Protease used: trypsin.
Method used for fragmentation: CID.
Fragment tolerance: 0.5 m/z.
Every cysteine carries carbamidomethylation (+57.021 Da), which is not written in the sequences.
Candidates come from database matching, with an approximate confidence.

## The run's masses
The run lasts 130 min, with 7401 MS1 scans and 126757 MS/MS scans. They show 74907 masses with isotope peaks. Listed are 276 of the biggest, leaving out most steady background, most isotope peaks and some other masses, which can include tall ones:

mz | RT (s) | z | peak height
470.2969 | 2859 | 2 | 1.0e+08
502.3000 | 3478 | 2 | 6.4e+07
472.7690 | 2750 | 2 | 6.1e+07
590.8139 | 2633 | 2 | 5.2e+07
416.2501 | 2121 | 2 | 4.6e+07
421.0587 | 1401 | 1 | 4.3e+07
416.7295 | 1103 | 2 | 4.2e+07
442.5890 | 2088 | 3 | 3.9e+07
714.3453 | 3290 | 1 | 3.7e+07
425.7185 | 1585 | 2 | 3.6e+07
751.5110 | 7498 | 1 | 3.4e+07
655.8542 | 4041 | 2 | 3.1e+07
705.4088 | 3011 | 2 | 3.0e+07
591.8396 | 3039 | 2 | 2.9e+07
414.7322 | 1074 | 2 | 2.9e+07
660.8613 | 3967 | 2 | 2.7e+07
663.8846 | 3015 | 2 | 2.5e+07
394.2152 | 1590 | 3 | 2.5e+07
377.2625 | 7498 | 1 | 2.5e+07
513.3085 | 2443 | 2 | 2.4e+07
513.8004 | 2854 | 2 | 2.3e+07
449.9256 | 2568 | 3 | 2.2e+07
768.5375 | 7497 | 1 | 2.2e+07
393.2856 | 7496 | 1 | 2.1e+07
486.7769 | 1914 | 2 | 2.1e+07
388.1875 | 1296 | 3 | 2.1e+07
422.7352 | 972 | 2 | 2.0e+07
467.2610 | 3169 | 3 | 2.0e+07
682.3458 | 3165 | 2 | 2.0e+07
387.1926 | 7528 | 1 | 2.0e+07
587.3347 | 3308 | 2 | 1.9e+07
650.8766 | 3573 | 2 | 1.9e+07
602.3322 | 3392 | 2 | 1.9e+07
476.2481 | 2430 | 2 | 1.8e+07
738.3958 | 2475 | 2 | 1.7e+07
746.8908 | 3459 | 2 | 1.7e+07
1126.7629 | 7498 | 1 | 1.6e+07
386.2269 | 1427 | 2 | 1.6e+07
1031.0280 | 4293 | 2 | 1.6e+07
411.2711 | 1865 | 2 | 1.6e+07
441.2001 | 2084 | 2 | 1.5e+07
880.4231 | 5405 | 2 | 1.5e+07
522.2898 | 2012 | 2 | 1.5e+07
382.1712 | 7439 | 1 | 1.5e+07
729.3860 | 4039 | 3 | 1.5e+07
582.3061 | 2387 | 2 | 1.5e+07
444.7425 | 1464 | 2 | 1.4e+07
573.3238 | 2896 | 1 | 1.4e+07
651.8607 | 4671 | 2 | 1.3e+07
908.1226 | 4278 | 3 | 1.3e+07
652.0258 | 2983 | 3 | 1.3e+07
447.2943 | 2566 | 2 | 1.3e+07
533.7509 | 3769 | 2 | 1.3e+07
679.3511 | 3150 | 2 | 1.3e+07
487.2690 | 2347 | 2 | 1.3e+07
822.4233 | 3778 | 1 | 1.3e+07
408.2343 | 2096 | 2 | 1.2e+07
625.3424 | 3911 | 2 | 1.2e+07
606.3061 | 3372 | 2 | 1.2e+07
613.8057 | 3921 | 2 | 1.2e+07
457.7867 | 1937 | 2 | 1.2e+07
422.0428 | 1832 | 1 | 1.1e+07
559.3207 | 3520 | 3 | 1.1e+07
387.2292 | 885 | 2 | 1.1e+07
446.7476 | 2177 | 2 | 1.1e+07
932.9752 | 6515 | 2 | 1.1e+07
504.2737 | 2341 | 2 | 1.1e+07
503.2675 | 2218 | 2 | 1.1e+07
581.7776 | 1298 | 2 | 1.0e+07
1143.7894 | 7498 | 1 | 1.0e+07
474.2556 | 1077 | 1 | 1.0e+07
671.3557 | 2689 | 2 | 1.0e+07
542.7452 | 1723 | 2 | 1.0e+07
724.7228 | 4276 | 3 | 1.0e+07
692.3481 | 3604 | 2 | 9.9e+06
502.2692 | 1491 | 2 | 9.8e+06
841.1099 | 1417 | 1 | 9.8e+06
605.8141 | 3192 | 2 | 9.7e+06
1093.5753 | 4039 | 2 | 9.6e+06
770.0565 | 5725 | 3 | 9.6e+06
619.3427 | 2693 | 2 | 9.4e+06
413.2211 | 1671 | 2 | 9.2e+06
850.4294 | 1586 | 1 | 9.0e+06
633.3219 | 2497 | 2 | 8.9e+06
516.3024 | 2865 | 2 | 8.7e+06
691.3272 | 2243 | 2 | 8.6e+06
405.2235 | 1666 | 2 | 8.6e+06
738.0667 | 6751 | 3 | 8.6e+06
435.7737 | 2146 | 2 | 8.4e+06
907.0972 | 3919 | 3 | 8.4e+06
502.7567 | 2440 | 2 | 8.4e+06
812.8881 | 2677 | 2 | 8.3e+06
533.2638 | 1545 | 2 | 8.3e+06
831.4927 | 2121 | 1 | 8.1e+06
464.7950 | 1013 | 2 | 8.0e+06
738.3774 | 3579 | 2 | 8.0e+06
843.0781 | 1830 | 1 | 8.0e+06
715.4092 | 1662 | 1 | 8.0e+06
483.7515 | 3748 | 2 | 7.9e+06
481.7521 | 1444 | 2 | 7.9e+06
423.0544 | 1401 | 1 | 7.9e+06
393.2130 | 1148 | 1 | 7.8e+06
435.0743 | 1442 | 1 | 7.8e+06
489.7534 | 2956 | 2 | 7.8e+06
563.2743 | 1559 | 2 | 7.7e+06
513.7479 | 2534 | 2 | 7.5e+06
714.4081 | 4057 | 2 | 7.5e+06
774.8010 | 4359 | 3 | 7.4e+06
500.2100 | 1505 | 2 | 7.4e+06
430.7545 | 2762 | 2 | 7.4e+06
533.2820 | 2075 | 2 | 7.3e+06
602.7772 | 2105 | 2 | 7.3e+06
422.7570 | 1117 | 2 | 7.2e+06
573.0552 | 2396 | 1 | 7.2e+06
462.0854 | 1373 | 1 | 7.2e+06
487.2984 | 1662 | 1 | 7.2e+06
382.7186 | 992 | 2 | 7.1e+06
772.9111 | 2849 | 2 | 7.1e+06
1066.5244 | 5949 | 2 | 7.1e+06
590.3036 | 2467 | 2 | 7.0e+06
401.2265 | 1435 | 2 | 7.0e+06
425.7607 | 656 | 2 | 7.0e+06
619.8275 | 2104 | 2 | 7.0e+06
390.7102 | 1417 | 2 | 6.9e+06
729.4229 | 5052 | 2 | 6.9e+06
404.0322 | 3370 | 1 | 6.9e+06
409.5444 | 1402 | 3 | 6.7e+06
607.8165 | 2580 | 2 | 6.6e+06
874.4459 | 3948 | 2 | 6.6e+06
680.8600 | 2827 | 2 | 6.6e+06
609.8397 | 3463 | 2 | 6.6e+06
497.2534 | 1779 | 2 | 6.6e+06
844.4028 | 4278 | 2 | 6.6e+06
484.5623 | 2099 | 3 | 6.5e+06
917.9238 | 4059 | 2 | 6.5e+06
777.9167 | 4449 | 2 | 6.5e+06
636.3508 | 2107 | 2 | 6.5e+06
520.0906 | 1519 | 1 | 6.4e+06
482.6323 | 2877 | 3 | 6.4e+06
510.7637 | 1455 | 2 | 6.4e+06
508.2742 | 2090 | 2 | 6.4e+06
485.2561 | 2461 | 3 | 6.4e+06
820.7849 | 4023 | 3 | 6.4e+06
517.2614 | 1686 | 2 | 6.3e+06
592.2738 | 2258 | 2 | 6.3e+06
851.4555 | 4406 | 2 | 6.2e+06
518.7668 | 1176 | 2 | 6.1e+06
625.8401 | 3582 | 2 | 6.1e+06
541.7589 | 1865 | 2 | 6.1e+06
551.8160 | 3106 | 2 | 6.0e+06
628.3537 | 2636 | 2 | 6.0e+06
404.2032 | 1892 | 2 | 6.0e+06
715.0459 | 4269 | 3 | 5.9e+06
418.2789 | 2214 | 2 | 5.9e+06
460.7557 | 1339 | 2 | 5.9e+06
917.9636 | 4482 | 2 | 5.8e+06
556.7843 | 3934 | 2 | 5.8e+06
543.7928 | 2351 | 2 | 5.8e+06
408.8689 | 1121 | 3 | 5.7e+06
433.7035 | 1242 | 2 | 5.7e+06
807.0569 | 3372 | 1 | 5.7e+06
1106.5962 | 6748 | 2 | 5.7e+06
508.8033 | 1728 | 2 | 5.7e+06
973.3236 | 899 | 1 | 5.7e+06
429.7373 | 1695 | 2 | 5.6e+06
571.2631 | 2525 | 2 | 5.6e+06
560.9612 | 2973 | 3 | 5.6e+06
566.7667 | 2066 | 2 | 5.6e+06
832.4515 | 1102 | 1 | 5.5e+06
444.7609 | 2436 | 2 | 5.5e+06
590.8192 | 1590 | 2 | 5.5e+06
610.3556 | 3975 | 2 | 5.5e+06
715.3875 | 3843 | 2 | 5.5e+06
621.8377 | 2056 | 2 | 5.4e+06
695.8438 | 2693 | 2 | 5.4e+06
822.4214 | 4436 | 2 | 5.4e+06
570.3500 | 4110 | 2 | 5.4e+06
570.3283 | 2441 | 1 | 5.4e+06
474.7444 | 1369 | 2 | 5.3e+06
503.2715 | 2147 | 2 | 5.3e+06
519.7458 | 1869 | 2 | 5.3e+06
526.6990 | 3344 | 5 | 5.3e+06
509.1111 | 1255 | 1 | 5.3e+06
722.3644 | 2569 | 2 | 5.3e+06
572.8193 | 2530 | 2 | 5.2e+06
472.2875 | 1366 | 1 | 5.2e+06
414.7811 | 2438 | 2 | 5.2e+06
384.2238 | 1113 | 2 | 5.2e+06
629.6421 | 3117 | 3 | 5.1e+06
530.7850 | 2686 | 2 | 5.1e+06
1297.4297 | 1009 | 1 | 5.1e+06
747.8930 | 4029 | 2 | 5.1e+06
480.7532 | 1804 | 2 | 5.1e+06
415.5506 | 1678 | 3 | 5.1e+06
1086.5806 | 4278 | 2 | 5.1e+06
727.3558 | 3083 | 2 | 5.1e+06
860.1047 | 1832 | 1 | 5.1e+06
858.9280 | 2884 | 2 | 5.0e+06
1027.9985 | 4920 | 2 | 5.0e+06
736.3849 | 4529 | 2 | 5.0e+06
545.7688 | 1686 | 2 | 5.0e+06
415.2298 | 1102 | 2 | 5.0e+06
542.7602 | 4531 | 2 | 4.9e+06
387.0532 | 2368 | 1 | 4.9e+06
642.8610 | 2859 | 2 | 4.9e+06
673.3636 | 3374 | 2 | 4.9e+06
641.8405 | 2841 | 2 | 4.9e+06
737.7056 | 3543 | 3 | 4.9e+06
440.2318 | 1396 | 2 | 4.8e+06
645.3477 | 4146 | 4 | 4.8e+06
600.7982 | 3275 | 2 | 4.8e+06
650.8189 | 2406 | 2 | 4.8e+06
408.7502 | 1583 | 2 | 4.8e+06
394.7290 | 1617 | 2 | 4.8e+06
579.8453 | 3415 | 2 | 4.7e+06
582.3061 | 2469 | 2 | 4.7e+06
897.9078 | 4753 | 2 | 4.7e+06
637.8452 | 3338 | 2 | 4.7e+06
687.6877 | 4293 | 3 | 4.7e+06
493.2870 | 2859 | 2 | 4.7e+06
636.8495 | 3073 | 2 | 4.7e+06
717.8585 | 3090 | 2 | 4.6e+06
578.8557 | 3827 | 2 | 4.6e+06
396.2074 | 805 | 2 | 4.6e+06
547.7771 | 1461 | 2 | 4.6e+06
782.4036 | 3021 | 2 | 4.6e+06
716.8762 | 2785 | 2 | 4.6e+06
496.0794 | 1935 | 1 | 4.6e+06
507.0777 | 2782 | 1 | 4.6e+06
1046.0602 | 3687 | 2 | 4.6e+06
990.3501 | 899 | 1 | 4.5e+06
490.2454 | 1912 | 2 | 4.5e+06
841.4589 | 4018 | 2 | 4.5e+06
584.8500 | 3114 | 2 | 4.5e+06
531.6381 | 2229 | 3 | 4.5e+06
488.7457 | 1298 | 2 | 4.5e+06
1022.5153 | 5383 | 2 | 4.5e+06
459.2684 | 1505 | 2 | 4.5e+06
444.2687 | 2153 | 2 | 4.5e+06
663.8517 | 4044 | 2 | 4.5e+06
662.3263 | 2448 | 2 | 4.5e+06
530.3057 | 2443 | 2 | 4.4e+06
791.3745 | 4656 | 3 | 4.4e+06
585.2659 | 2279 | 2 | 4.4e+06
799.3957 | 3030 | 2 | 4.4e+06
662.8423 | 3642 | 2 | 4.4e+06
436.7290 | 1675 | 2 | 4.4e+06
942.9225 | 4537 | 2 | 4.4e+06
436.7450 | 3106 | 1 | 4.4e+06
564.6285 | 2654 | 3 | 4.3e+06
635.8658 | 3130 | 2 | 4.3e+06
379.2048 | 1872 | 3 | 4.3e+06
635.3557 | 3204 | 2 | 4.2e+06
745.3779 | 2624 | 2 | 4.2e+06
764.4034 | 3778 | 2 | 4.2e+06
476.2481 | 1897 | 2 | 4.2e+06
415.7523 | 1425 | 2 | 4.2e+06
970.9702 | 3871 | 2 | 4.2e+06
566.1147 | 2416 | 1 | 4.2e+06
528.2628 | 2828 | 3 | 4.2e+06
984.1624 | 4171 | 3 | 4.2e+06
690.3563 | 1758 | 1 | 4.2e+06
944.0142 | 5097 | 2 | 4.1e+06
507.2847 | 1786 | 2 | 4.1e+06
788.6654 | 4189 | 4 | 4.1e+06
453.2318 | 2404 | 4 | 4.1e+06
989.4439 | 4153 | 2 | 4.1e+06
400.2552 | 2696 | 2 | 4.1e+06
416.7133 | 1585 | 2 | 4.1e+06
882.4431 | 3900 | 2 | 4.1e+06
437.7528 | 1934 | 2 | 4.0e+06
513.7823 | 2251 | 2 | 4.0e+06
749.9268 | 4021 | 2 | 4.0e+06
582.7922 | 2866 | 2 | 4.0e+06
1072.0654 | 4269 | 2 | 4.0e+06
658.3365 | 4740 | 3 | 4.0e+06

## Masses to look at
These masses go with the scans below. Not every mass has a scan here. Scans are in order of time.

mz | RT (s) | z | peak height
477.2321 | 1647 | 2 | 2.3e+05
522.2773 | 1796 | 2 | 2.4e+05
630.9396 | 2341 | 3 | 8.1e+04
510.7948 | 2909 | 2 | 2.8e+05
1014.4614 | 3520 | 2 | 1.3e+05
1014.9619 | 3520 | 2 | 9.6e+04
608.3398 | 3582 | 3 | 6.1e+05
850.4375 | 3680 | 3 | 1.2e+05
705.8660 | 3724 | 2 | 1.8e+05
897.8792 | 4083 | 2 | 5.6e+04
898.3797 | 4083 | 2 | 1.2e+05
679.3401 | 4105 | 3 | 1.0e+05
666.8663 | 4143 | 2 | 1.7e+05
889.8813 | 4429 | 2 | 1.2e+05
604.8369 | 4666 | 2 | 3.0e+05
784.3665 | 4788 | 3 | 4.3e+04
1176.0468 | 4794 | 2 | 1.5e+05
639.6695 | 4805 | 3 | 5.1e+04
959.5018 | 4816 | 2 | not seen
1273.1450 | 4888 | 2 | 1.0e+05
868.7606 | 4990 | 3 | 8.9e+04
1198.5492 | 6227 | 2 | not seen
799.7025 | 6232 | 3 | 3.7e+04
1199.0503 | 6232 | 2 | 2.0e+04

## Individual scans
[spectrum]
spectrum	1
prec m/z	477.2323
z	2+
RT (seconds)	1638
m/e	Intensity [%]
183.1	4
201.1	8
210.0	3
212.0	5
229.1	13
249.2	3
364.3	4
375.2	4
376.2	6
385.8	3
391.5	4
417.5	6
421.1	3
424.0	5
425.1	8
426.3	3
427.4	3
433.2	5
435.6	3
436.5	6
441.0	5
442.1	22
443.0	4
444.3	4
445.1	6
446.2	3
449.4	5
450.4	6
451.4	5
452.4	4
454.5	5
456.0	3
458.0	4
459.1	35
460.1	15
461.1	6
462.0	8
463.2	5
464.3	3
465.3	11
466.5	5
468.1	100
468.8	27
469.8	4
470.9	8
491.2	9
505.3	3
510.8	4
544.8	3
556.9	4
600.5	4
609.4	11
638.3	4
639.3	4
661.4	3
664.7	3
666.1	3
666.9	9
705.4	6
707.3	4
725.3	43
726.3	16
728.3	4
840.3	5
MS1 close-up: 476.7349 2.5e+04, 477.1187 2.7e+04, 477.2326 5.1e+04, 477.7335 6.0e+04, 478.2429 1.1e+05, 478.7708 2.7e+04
Fragment ions: 201.1 (a(2)) | 229.1 (b(2)) | 376.2 (y(4)) | 445.1 (b(4)-H2O) | 468.1 (precursor-H2O²⁺) | 491.2 (y(5)) | 638.3 (y(6)) | 707.3 (y(7)-H2O) | 725.3 (y(7)) | 726.3 (y(7) isotope) | 840.3 (y(8))
Suggested sequence: LDSFDAASK, probability 80%

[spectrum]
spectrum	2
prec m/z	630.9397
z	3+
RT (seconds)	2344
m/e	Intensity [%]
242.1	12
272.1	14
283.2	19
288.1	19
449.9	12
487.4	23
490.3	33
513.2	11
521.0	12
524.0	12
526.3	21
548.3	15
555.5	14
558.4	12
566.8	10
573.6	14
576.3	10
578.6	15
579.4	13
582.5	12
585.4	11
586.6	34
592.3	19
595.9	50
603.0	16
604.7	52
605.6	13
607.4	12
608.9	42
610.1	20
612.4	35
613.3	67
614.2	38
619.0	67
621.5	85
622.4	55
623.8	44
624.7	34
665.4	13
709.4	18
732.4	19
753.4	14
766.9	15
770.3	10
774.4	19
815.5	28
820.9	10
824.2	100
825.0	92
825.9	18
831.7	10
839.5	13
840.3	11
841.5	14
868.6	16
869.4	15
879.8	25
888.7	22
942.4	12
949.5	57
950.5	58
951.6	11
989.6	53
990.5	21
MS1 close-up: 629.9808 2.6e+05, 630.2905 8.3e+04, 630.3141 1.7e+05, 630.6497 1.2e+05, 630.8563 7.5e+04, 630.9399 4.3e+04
Fragment ions: 242.1 (b(3)) | 555.5 (y(8)²⁺) | 613.3 (b(10)²⁺) | 623.8 (y(9)²⁺) | 665.4 (y(5)) | 774.4 (y(11)²⁺) | 868.6 (y(13)²⁺)
Suggested sequence: GPSTWDHFCHTYPER via the M+1 peak, probability 50%

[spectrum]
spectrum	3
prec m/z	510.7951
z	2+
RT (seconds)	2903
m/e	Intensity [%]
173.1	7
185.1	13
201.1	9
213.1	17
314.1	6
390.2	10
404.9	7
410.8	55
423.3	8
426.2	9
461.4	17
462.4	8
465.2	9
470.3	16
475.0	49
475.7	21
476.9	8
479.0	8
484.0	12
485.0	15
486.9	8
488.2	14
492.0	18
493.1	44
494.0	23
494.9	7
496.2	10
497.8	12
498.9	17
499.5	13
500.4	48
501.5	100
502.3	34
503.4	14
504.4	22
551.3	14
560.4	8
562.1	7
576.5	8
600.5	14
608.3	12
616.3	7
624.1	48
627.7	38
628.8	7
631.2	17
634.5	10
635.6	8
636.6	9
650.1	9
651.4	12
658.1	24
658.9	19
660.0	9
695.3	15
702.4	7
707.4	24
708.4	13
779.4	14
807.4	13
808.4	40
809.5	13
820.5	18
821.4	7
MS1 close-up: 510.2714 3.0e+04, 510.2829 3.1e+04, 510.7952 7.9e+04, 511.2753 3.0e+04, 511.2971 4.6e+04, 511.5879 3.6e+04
Fragment ions: 185.1 (a(2)) | 213.1 (b(2)) | 390.2 (y(4)) | 404.9 (y(8)²⁺) | 461.4 (y(5) or y(9)²⁺) | 501.5 (precursor-H2O²⁺) | 560.4 (b(5)) | 608.3 (y(6)) | 631.2 (b(6)) | 695.3 (y(7)) | 702.4 (b(7)) | 808.4 (y(8)) | 809.5 (y(8) isotope)
Suggested sequence: VLLSFAAGSR, probability 99%

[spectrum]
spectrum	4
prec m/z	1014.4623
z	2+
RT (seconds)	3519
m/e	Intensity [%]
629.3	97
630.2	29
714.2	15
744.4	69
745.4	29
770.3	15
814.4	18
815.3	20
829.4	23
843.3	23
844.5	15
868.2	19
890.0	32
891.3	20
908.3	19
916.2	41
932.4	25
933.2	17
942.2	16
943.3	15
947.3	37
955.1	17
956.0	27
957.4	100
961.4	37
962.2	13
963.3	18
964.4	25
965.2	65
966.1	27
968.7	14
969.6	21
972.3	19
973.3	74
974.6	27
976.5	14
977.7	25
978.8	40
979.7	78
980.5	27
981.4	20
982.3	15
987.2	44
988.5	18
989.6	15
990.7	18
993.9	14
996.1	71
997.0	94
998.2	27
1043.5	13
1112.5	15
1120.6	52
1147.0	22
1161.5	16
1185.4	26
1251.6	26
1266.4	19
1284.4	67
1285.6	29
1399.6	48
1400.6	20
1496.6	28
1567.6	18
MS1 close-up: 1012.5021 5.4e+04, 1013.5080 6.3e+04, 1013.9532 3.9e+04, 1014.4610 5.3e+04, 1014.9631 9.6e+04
Fragment ions: 629.3 (y(6)) | 630.2 (y(6) isotope) | 744.4 (y(7)) | 745.4 (y(7) isotope) | 843.3 (y(8)) | 844.5 (y(8) isotope) | 908.3 (b(9)) | 957.4 (y(9)) | 965.2 (y(18)²⁺) | 1043.5 (a(10)) | 1120.6 (y(10)) | 1185.4 (b(11)) | 1251.6 (y(11)) | 1284.4 (b(12)) | 1285.6 (b(12) isotope) | 1399.6 (b(13)) | 1400.6 (b(13) isotope) | 1496.6 (y(14) or b(14)) | 1567.6 (b(15))
Suggested sequence: VSMDVSSAMYNVDPATGQR, probability 99%

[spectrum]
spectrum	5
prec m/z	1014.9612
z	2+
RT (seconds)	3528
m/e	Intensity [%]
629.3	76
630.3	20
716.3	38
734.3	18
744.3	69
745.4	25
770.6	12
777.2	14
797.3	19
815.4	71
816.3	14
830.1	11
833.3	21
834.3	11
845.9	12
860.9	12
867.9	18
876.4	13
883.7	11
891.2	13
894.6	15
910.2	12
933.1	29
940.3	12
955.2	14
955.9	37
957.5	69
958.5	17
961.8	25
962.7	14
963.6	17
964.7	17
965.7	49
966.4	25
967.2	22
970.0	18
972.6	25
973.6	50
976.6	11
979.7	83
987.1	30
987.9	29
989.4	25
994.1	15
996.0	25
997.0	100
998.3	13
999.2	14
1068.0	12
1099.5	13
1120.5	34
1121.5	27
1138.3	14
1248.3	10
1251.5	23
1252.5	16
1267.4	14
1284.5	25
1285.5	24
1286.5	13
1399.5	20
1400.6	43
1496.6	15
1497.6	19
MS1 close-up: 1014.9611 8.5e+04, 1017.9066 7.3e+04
Fragment ions: 629.3 (y(6)) | 630.3 (y(6) isotope) | 744.3 (y(7)) | 745.4 (y(7) isotope) | 777.2 (b(8)) | 957.5 (y(9)) | 958.5 (y(9) isotope) | 1120.5 (y(10)) | 1121.5 (y(10) isotope) | 1251.5 (y(11)) | 1252.5 (y(11) isotope) | 1284.5 (b(12)) | 1285.5 (b(12) isotope) | 1399.5 (b(13)) | 1496.6 (b(14) or y(14))
Suggested sequence: VSMDVSSAMYNVDPATGQR via the M+1 peak, probability 90%

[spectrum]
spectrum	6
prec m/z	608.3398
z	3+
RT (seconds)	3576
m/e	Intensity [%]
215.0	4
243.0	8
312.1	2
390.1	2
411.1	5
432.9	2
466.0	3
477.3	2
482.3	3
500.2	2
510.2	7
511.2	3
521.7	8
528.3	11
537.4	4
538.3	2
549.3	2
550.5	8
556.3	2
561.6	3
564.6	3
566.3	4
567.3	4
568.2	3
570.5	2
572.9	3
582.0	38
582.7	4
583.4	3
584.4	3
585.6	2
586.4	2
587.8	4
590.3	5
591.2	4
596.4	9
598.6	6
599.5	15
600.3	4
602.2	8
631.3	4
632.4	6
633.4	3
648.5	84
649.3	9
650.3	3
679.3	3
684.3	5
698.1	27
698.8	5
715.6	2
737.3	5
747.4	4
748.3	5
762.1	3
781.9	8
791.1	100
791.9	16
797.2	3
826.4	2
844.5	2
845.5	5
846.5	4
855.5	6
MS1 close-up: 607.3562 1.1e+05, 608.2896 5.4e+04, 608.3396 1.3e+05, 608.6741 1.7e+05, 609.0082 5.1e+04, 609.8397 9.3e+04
Fragment ions: 521.7 (y(14)-H2O³⁺) | 528.3 (b(5)) | 648.5 (y(11)²⁺) | 698.1 (y(12)²⁺) | 781.9 (y(14)-H2O²⁺) | 791.1 (y(14)²⁺)
Suggested sequence: IESVVPVPLSYHVEVR, probability 90%

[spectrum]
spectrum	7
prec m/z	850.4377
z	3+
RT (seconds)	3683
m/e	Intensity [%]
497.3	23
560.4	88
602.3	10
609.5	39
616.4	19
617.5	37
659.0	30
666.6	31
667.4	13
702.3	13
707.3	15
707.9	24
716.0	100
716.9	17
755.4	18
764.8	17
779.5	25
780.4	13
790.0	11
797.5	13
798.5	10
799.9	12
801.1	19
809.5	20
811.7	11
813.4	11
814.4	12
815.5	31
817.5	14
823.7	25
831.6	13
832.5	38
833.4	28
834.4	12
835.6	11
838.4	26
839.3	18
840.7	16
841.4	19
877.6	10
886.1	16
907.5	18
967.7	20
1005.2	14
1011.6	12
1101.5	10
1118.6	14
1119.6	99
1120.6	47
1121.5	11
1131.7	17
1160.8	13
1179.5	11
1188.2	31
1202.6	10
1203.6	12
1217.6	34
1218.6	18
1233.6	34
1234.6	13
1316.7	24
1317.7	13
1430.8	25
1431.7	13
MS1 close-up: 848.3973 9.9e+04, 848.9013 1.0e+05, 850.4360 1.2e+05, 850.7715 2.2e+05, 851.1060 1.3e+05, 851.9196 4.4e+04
Fragment ions: 609.5 (b(11)²⁺) | 616.4 (y(5)) | 617.5 (y(11)²⁺) | 659.0 (b(12)²⁺) | 666.6 (y(12)²⁺) | 716.0 (b(13)²⁺) | 755.4 (b(14)-H2O²⁺) | 779.5 (y(6)) | 780.4 (y(6) isotope) | 841.4 (b(16)-H2O²⁺) | 886.1 (b(17)²⁺ or y(16)-H2O²⁺) | 907.5 (y(8)) | 967.7 (b(18)²⁺) | 1101.5 (b(10)-NH3 or y(10)-H2O) | 1118.6 (b(10)) | 1119.6 (y(10)) | 1120.6 (y(10) isotope) | 1131.7 (b(21)²⁺) | 1188.2 (b(22)²⁺) | 1217.6 (b(11)) | 1233.6 (y(11)) | 1234.6 (y(11) isotope) | 1316.7 (b(12)) | 1317.7 (b(12) isotope) | 1430.8 (b(13))
Suggested sequence: IVEQGPHDELVVNPDGAYSQLIR, probability 99%

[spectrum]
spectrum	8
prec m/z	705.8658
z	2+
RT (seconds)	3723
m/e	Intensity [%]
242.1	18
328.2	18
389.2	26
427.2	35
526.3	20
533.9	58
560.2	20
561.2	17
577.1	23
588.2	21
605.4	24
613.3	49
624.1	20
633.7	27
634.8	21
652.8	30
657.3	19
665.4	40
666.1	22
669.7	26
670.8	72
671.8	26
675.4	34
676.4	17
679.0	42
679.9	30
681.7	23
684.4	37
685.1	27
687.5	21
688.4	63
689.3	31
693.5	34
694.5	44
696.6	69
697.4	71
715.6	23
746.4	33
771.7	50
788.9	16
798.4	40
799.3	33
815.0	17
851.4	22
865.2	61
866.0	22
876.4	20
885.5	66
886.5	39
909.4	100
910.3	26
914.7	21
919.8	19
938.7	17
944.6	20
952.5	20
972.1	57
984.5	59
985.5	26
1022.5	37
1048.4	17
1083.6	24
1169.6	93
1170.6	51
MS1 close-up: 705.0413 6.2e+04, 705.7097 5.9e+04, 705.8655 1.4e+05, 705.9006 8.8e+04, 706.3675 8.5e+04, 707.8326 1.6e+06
Fragment ions: 242.1 (b(2)) | 389.2 (b(3)) | 560.2 (y(5)) | 657.3 (y(6)-H2O) | 665.4 (b(5)) | 675.4 (y(6)) | 676.4 (y(6) isotope) | 696.6 (precursor-H2O²⁺) | 746.4 (y(7)) | 851.4 (b(7)) | 909.4 (y(8)) | 910.3 (y(8) isotope) | 1022.5 (y(9)) | 1169.6 (y(10)) | 1170.6 (y(10) isotope)
Suggested sequence: LQFIYADLGDQK, probability 99%

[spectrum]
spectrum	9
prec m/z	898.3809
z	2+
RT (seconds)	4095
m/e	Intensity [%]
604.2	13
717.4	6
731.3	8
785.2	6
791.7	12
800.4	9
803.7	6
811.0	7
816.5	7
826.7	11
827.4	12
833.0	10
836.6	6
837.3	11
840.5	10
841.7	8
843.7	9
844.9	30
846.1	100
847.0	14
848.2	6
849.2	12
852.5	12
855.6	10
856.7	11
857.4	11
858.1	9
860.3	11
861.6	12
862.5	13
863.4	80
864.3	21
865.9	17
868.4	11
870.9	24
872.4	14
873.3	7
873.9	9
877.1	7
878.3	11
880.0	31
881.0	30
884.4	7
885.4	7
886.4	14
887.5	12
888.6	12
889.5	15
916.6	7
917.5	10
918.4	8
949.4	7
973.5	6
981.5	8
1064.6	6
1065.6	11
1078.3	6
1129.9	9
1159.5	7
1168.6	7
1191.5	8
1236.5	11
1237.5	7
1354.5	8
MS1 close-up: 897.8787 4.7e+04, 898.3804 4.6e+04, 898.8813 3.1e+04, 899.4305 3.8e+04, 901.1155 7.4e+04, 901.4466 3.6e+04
Fragment ions: 604.2 (y(4)) | 717.4 (y(5)) | 731.3 (b(7)) | 846.1 (y(6)) | 847.0 (y(6) isotope) | 860.3 (b(8)-H2O) | 862.5 (y(14)²⁺) | 878.3 (b(8)) | 917.5 (y(7)) | 949.4 (b(9)) | 1064.6 (y(8)) | 1078.3 (b(10)) | 1191.5 (b(11)) | 1236.5 (y(10)) | 1237.5 (y(10) isotope) | 1354.5 (b(12))
Suggested sequence: ANDEEGDFAELYM(+15.99)FK via the M+1 peak, probability 99%

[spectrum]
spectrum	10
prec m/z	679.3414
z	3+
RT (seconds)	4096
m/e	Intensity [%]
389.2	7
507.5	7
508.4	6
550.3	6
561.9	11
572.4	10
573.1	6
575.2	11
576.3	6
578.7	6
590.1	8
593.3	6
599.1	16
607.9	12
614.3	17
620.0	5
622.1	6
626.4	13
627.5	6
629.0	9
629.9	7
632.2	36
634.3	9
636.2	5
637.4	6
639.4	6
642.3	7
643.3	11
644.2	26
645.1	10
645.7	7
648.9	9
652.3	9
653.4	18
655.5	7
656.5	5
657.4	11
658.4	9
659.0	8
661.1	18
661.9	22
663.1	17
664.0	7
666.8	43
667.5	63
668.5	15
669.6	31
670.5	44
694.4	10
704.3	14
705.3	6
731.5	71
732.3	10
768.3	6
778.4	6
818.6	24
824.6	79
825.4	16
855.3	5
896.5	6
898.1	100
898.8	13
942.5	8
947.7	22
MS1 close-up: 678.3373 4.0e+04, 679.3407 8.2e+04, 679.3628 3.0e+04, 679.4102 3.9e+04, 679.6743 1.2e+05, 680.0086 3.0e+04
Fragment ions: 389.2 (b(4)) | 575.2 (b(5)) | 590.1 (y(9)²⁺) | 632.2 (y(15)³⁺) | 666.8 (y(11)²⁺) | 694.4 (y(5)-NH3) | 704.3 (b(6)) | 705.3 (b(6) isotope) | 731.5 (y(12)²⁺) | 824.6 (y(13)²⁺) | 898.1 (y(14)²⁺) | 947.7 (y(15)²⁺)
Suggested sequence: AAVFWEPGRPLTMEEFR, probability 98%

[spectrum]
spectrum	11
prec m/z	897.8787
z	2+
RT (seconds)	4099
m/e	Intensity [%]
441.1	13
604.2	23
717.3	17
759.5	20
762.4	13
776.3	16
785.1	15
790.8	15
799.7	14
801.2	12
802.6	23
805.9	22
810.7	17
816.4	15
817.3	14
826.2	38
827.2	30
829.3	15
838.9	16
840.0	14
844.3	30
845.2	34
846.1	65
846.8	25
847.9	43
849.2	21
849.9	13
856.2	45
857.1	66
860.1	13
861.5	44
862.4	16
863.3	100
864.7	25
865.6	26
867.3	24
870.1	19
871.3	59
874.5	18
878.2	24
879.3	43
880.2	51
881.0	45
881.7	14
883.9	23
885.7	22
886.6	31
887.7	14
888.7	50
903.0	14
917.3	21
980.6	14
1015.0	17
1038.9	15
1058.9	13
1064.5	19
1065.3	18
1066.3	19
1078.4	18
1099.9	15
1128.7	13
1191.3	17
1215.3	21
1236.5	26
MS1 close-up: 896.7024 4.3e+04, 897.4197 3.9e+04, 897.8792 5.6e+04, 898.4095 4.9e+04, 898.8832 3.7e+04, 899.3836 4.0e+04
Fragment ions: 441.1 (y(3)) | 604.2 (y(4)) | 717.3 (y(5)) | 829.3 (y(6)-NH3) | 878.2 (b(8)) | 888.7 (precursor-H2O²⁺) | 917.3 (y(7)) | 1064.5 (y(8)) | 1078.4 (b(10)) | 1191.3 (b(11)) | 1236.5 (y(10))
Suggested sequence: ANDEEGDFAELYM(+15.99)FK, probability 99%

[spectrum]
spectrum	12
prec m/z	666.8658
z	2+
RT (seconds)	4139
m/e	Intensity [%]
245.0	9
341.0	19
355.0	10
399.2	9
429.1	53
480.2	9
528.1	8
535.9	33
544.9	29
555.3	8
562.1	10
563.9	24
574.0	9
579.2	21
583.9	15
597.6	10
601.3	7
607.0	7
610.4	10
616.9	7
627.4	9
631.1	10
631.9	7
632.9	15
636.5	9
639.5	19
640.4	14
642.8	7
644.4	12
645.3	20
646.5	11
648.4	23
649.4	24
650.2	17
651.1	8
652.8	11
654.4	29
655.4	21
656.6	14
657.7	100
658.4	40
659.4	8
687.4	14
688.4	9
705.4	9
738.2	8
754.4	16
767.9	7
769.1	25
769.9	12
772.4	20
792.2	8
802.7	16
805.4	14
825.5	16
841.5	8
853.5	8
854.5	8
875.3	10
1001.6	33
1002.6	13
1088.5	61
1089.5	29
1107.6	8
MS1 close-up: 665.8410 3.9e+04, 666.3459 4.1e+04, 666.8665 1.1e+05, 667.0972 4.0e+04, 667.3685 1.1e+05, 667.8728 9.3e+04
Fragment ions: 245.0 (b(2)) | 429.1 (b(4)) | 480.2 (y(4)) | 528.1 (b(5)) | 535.9 (y(10)-H2O²⁺) | 544.9 (y(10)²⁺) | 579.2 (y(5)) | 601.3 (y(11)-H2O²⁺) | 610.4 (y(11)²⁺) | 657.7 (precursor-H2O²⁺) | 754.4 (b(7)) | 805.4 (y(7)) | 825.5 (a(8)) | 853.5 (b(8)) | 1001.6 (y(9)) | 1002.6 (y(9) isotope) | 1088.5 (y(10)) | 1089.5 (y(10) isotope)
Suggested sequence: IMSPVLLVDMSK, probability 99%

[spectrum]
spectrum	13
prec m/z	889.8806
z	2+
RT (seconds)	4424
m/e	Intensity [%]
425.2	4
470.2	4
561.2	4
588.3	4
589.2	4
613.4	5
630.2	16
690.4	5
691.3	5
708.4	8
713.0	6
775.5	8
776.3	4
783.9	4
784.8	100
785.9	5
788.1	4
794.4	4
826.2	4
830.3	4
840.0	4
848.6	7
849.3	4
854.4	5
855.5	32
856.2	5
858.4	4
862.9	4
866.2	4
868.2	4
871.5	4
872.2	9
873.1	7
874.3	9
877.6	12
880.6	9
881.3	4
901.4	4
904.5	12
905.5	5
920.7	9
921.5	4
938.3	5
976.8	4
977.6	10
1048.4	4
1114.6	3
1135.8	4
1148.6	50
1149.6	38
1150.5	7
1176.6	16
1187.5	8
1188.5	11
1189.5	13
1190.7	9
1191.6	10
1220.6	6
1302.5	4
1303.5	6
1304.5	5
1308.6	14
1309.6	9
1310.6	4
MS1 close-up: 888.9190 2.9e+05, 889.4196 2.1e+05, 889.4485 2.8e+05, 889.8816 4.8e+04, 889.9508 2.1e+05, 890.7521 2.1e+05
Compared with scan 11, the neutral mass is about 16.00 Da lighter. Shared peaks include that scan's b(11). Moved by the same mass: that scan's y(3) to 425.2, y(7) to 901.4, y(8) to 1048.4, y(10) to 1220.6.
Fragment ions: 425.2 (y(3)) | 830.3 (y(6)) | 901.4 (y(7)) | 1048.4 (y(8)) | 1191.6 (b(11)) | 1220.6 (y(10))
Suggested sequence: ANDEEGDFAELYMFK, probability 90%

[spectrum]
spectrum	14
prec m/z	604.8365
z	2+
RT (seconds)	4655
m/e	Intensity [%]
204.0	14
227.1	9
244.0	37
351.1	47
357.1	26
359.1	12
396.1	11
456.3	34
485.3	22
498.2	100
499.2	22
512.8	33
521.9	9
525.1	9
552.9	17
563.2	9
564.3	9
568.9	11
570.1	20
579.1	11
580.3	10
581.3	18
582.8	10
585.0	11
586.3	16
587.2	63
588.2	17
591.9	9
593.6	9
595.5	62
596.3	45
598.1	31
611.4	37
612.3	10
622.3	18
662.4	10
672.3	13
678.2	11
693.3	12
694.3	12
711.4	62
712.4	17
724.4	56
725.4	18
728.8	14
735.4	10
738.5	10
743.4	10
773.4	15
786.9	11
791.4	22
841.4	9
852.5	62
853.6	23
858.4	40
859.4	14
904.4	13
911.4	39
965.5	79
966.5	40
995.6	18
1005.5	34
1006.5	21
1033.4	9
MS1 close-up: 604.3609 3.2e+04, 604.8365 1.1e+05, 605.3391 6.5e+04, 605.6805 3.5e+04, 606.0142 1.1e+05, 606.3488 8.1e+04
Fragment ions: 204.0 (y(2)) | 227.1 (b(2)-NH3) | 244.0 (b(2)) | 351.1 (y(3)) | 357.1 (b(3)) | 485.3 (b(4)) | 498.2 (y(4)) | 499.2 (y(4) isotope) | 581.3 (b(5)-NH3) | 595.5 (precursor-H2O²⁺) | 598.1 (b(5)) | 611.4 (y(5)) | 612.3 (y(5) isotope) | 693.3 (b(6)-H2O) | 694.3 (b(6)-NH3) | 711.4 (b(6)) | 712.4 (b(6) isotope) | 724.4 (y(6)) | 725.4 (y(6) isotope) | 841.4 (b(7)-NH3) | 852.5 (y(7)) | 853.6 (y(7) isotope) | 858.4 (b(7)) | 859.4 (b(7) isotope) | 965.5 (y(8)) | 966.5 (y(8) isotope) | 1005.5 (b(8)) | 1006.5 (b(8) isotope)
Suggested sequence: DQLQILFFGK, probability 99%

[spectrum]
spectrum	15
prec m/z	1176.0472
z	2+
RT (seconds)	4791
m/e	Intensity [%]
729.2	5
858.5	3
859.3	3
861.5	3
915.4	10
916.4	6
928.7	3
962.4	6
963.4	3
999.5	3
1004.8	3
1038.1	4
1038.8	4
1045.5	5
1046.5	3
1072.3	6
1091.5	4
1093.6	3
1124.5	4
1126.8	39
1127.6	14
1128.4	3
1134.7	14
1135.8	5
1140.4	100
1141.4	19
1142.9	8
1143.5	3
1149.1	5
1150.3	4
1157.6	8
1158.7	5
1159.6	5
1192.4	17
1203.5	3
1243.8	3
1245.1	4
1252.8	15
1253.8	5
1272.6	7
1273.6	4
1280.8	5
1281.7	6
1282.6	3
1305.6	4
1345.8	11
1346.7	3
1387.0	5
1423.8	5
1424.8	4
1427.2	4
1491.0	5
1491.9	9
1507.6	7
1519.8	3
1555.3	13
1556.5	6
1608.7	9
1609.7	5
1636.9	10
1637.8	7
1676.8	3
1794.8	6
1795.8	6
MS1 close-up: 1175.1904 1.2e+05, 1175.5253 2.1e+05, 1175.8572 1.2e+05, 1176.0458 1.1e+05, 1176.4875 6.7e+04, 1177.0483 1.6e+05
Fragment ions: 729.2 (y(6)-NH3) | 962.4 (y(8)) | 963.4 (y(8) isotope) | 1091.5 (y(9)) | 1159.6 (b(10)) | 1192.4 (y(10)) | 1305.6 (y(11)) | 1507.6 (y(13)) | 1608.7 (y(14)) | 1609.7 (y(14) isotope) | 1676.8 (b(15)) | 1794.8 (y(15)) | 1795.8 (y(15) isotope)
Suggested sequence: DNLTLWTSDITEDTAEEEIR, probability 90%

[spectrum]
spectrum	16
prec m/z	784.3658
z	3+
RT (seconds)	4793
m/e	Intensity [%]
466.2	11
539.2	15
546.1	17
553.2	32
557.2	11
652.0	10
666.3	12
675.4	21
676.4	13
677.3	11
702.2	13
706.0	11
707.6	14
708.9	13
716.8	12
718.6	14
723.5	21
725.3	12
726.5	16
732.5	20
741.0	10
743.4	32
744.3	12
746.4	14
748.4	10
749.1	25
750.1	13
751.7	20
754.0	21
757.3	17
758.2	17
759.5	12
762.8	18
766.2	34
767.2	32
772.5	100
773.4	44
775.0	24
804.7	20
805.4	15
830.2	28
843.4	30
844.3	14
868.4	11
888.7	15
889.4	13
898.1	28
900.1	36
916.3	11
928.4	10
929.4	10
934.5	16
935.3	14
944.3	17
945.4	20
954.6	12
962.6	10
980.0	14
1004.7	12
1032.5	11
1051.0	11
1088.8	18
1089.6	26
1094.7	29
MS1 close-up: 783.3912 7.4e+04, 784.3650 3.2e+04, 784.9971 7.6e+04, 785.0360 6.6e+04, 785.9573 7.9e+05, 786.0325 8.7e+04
Fragment ions: 539.2 (b(5)-H2O) | 546.1 (y(4)) | 557.2 (b(5)) | 675.4 (y(5)) | 743.4 (b(6)) | 744.3 (b(6) isotope) | 746.4 (y(6)) | 898.1 (y(15)²⁺) | 954.6 (y(16)²⁺) | 962.6 (y(8)) | 1032.5 (b(18)²⁺)
Suggested sequence: DNLTLWTSDITEDTAEEEIR, probability 90%

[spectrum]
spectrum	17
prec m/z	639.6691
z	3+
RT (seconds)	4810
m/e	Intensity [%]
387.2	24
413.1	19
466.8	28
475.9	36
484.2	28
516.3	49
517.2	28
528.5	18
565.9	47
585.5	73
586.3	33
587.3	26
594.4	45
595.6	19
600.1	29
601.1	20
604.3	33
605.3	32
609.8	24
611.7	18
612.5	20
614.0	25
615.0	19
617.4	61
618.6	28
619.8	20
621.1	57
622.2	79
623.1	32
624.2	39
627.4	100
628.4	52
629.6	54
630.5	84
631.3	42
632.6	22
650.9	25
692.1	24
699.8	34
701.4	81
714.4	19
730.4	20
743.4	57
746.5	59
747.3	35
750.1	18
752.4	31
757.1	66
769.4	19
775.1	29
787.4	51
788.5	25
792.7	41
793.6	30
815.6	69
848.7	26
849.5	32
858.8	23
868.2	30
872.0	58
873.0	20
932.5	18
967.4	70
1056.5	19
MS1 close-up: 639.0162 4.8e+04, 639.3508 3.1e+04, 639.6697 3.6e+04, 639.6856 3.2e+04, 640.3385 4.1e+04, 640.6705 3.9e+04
Fragment ions: 387.2 (y(3)) | 475.9 (y(8)²⁺) | 484.2 (b(9)²⁺) | 516.3 (y(4)) | 565.9 (b(10)²⁺) | 594.4 (b(11)²⁺) | 617.4 (y(5)) | 650.9 (b(12)²⁺) | 701.4 (b(13)²⁺) | 730.4 (y(6)) | 769.4 (y(7)-H2O or a(7)) | 787.4 (y(7)) | 788.5 (y(7) isotope) | 815.6 (b(15)²⁺) | 872.0 (b(16)²⁺) | 967.4 (b(9))
Suggested sequence: APELQEEAVYGLTEVLR, probability 90%

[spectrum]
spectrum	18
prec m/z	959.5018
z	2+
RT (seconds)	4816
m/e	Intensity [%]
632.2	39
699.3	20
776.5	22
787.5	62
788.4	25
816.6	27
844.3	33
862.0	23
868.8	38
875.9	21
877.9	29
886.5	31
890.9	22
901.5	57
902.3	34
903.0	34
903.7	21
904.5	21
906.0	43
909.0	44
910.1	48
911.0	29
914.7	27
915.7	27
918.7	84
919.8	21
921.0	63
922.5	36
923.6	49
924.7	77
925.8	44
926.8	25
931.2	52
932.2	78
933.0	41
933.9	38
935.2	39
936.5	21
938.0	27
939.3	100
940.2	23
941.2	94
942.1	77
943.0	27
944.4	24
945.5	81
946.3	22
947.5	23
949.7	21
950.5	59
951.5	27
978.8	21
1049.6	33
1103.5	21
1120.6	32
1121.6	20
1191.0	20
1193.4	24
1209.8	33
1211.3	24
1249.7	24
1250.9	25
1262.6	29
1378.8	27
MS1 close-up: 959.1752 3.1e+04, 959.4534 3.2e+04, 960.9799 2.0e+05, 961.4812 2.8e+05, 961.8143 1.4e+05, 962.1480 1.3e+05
Fragment ions: 787.5 (y(7)) | 788.4 (y(7) isotope) | 923.6 (y(16)²⁺) | 1049.6 (y(9)) | 1120.6 (y(10)) | 1121.6 (y(10) isotope) | 1249.7 (y(11)) | 1378.8 (y(12))
Suggested sequence: APELQEEAVYGLTEVLR via the M+1 peak, probability 80%

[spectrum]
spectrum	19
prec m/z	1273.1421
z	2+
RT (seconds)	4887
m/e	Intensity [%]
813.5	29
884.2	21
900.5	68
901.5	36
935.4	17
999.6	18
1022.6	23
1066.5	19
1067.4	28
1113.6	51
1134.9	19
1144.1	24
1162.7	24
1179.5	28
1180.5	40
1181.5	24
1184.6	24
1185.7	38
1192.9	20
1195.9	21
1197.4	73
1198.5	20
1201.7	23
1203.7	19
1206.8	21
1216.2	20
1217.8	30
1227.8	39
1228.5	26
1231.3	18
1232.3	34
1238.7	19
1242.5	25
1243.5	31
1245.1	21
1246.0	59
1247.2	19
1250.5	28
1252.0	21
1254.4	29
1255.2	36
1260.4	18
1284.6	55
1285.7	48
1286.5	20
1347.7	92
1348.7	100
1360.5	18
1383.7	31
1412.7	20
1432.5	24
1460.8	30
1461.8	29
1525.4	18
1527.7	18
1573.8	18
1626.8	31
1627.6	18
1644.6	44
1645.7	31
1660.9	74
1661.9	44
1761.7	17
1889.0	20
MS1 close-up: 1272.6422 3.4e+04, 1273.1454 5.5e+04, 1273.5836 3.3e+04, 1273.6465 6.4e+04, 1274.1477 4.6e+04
Fragment ions: 813.5 (y(7)) | 884.2 (b(8)) | 900.5 (y(8)) | 901.5 (y(8) isotope) | 999.6 (y(9)) | 1066.5 (b(10)-H2O) | 1067.4 (b(10)-NH3) | 1113.6 (y(10)) | 1179.5 (b(11)-H2O) | 1184.6 (y(11)) | 1347.7 (y(12)) | 1360.5 (b(12)) | 1460.8 (y(13)) | 1461.8 (y(13) isotope) | 1527.7 (b(14)-H2O) | 1573.8 (y(14)) | 1626.8 (b(15)-H2O) | 1660.9 (y(15)) | 1661.9 (y(15) isotope)
Suggested sequence: NPDDNTQVSLIYANVSPDDILLK via the M+1 peak, probability 90%

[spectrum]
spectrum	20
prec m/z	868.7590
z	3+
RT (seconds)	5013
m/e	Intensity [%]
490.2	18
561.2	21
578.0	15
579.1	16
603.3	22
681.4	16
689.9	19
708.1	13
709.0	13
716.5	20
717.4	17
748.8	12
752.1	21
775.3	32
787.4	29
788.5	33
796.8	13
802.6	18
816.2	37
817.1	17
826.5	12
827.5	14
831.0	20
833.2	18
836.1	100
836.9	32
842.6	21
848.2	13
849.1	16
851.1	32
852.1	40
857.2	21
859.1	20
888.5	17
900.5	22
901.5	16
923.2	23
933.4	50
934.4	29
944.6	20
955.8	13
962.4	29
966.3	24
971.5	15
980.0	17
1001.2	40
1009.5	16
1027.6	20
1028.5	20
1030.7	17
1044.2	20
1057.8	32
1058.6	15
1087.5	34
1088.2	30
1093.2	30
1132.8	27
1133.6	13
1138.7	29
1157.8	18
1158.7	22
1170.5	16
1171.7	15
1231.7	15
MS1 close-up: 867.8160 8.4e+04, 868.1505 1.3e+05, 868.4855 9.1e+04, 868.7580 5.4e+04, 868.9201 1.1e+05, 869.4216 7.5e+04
Fragment ions: 490.2 (y(4)) | 603.3 (y(5)) | 716.5 (y(6)) | 787.4 (y(14)²⁺) | 836.1 (y(15)²⁺) | 933.4 (b(8)) | 934.4 (b(8) isotope) | 944.6 (b(17)²⁺) | 962.4 (y(8)) | 1001.2 (b(18)²⁺) | 1009.5 (y(18)²⁺) | 1057.8 (b(19)²⁺) | 1093.2 (b(20)²⁺)
Suggested sequence: LLACQPSYPPPAQAFDMLIADER via the M+1 peak, probability 90%

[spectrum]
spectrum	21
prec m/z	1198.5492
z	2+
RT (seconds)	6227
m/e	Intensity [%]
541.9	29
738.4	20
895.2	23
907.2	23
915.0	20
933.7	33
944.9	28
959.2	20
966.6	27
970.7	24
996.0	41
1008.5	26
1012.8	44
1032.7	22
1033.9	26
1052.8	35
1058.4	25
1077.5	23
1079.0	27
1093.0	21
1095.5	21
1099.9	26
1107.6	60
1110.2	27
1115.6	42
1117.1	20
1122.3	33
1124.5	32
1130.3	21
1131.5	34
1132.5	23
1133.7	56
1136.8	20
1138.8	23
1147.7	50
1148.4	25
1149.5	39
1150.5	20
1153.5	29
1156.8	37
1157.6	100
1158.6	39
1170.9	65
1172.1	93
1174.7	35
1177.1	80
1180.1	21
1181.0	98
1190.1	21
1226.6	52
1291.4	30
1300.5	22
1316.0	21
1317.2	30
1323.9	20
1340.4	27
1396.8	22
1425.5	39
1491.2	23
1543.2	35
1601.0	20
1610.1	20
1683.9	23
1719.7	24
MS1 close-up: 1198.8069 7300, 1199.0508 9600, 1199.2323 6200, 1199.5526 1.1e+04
Fragment ions: 738.4 (y(6)) | 966.6 (y(8)) | 1077.5 (y(9)-H2O) | 1095.5 (y(9)) | 1149.5 (y(19)²⁺) | 1153.5 (b(10)-NH3) | 1226.6 (y(10))
Suggested sequence: VNDDDQLLQEMEDLTSFIDR, probability 90%

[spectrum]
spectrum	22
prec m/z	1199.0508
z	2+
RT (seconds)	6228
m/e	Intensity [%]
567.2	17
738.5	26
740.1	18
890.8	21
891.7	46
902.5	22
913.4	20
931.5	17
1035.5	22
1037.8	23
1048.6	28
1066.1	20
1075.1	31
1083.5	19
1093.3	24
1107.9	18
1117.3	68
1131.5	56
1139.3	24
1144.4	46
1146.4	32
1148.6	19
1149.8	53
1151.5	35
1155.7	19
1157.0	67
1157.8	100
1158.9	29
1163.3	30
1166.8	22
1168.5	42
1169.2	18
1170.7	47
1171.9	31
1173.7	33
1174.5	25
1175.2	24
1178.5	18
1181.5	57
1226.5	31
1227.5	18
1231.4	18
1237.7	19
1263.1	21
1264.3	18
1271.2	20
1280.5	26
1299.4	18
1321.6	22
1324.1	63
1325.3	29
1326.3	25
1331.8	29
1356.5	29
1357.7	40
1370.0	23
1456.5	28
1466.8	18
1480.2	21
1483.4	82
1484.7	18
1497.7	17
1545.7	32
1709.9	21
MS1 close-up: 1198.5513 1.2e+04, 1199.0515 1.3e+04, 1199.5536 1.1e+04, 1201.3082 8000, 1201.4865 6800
Fragment ions: 738.5 (y(6)) | 913.4 (b(8)) | 1170.7 (b(10)) | 1226.5 (y(10)) | 1227.5 (y(10) isotope) | 1483.4 (y(12)) | 1545.7 (b(13)) | 1709.9 (y(14))
Suggested sequence: VNDDDQLLQEMEDLTSFIDR via the M+1 peak, probability 30%

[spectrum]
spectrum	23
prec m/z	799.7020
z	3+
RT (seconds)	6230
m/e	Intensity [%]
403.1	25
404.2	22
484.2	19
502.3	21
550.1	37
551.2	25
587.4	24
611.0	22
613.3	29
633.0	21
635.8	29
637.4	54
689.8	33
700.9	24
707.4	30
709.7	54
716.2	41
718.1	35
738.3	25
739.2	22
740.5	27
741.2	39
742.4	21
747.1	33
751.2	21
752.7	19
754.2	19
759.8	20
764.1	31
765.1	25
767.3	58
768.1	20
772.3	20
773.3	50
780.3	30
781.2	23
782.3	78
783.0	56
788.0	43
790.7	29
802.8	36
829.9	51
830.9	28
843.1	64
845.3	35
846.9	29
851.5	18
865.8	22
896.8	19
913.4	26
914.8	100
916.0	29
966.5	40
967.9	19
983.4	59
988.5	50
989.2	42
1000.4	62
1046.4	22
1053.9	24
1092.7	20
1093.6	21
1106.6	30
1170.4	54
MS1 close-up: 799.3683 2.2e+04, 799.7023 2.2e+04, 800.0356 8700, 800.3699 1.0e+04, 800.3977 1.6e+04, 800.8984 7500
Fragment ions: 403.1 (y(3)) | 550.1 (y(4)) | 637.4 (y(5)) | 716.2 (b(12)²⁺) | 738.3 (y(6)) | 773.3 (b(13)²⁺) | 782.3 (b(7)-H2O) | 829.9 (b(14)²⁺) | 851.5 (y(7)) | 913.4 (b(8)) | 966.5 (y(8)) | 988.5 (b(17)-H2O²⁺) | 1053.9 (b(18)²⁺) | 1170.4 (b(10))
Suggested sequence: VNDDDQLLQEMEDLTSFIDR via the M+1 peak, probability 90%

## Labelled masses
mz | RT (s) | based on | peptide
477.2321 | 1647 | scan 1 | LDSFDAASK (uncertain)
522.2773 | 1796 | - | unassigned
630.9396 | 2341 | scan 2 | GPSTWDHFCHTYPER via the M+1 peak (only a guess)
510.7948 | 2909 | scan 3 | VLLSFAAGSR
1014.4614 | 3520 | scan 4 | VSMDVSSAMYNVDPATGQR
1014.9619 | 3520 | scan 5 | VSMDVSSAMYNVDPATGQR via the M+1 peak
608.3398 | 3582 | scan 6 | IESVVPVPLSYHVEVR
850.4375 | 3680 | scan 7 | IVEQGPHDELVVNPDGAYSQLIR
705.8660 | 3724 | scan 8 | LQFIYADLGDQK
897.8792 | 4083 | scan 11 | ANDEEGDFAELYM(+15.99)FK
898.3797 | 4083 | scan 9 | ANDEEGDFAELYM(+15.99)FK via the M+1 peak
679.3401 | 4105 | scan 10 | AAVFWEPGRPLTMEEFR
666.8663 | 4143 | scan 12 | IMSPVLLVDMSK
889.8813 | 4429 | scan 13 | ANDEEGDFAELYMFK
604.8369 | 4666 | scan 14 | DQLQILFFGK
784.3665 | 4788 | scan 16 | DNLTLWTSDITEDTAEEEIR
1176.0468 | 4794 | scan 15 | DNLTLWTSDITEDTAEEEIR
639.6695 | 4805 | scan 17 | APELQEEAVYGLTEVLR
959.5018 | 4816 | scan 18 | APELQEEAVYGLTEVLR via the M+1 peak (uncertain)
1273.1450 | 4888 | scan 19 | NPDDNTQVSLIYANVSPDDILLK via the M+1 peak
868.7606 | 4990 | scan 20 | LLACQPSYPPPAQAFDMLIADER via the M+1 peak
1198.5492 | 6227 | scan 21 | VNDDDQLLQEMEDLTSFIDR
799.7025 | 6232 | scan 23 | VNDDDQLLQEMEDLTSFIDR via the M+1 peak
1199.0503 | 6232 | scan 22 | VNDDDQLLQEMEDLTSFIDR via the M+1 peak (only a guess)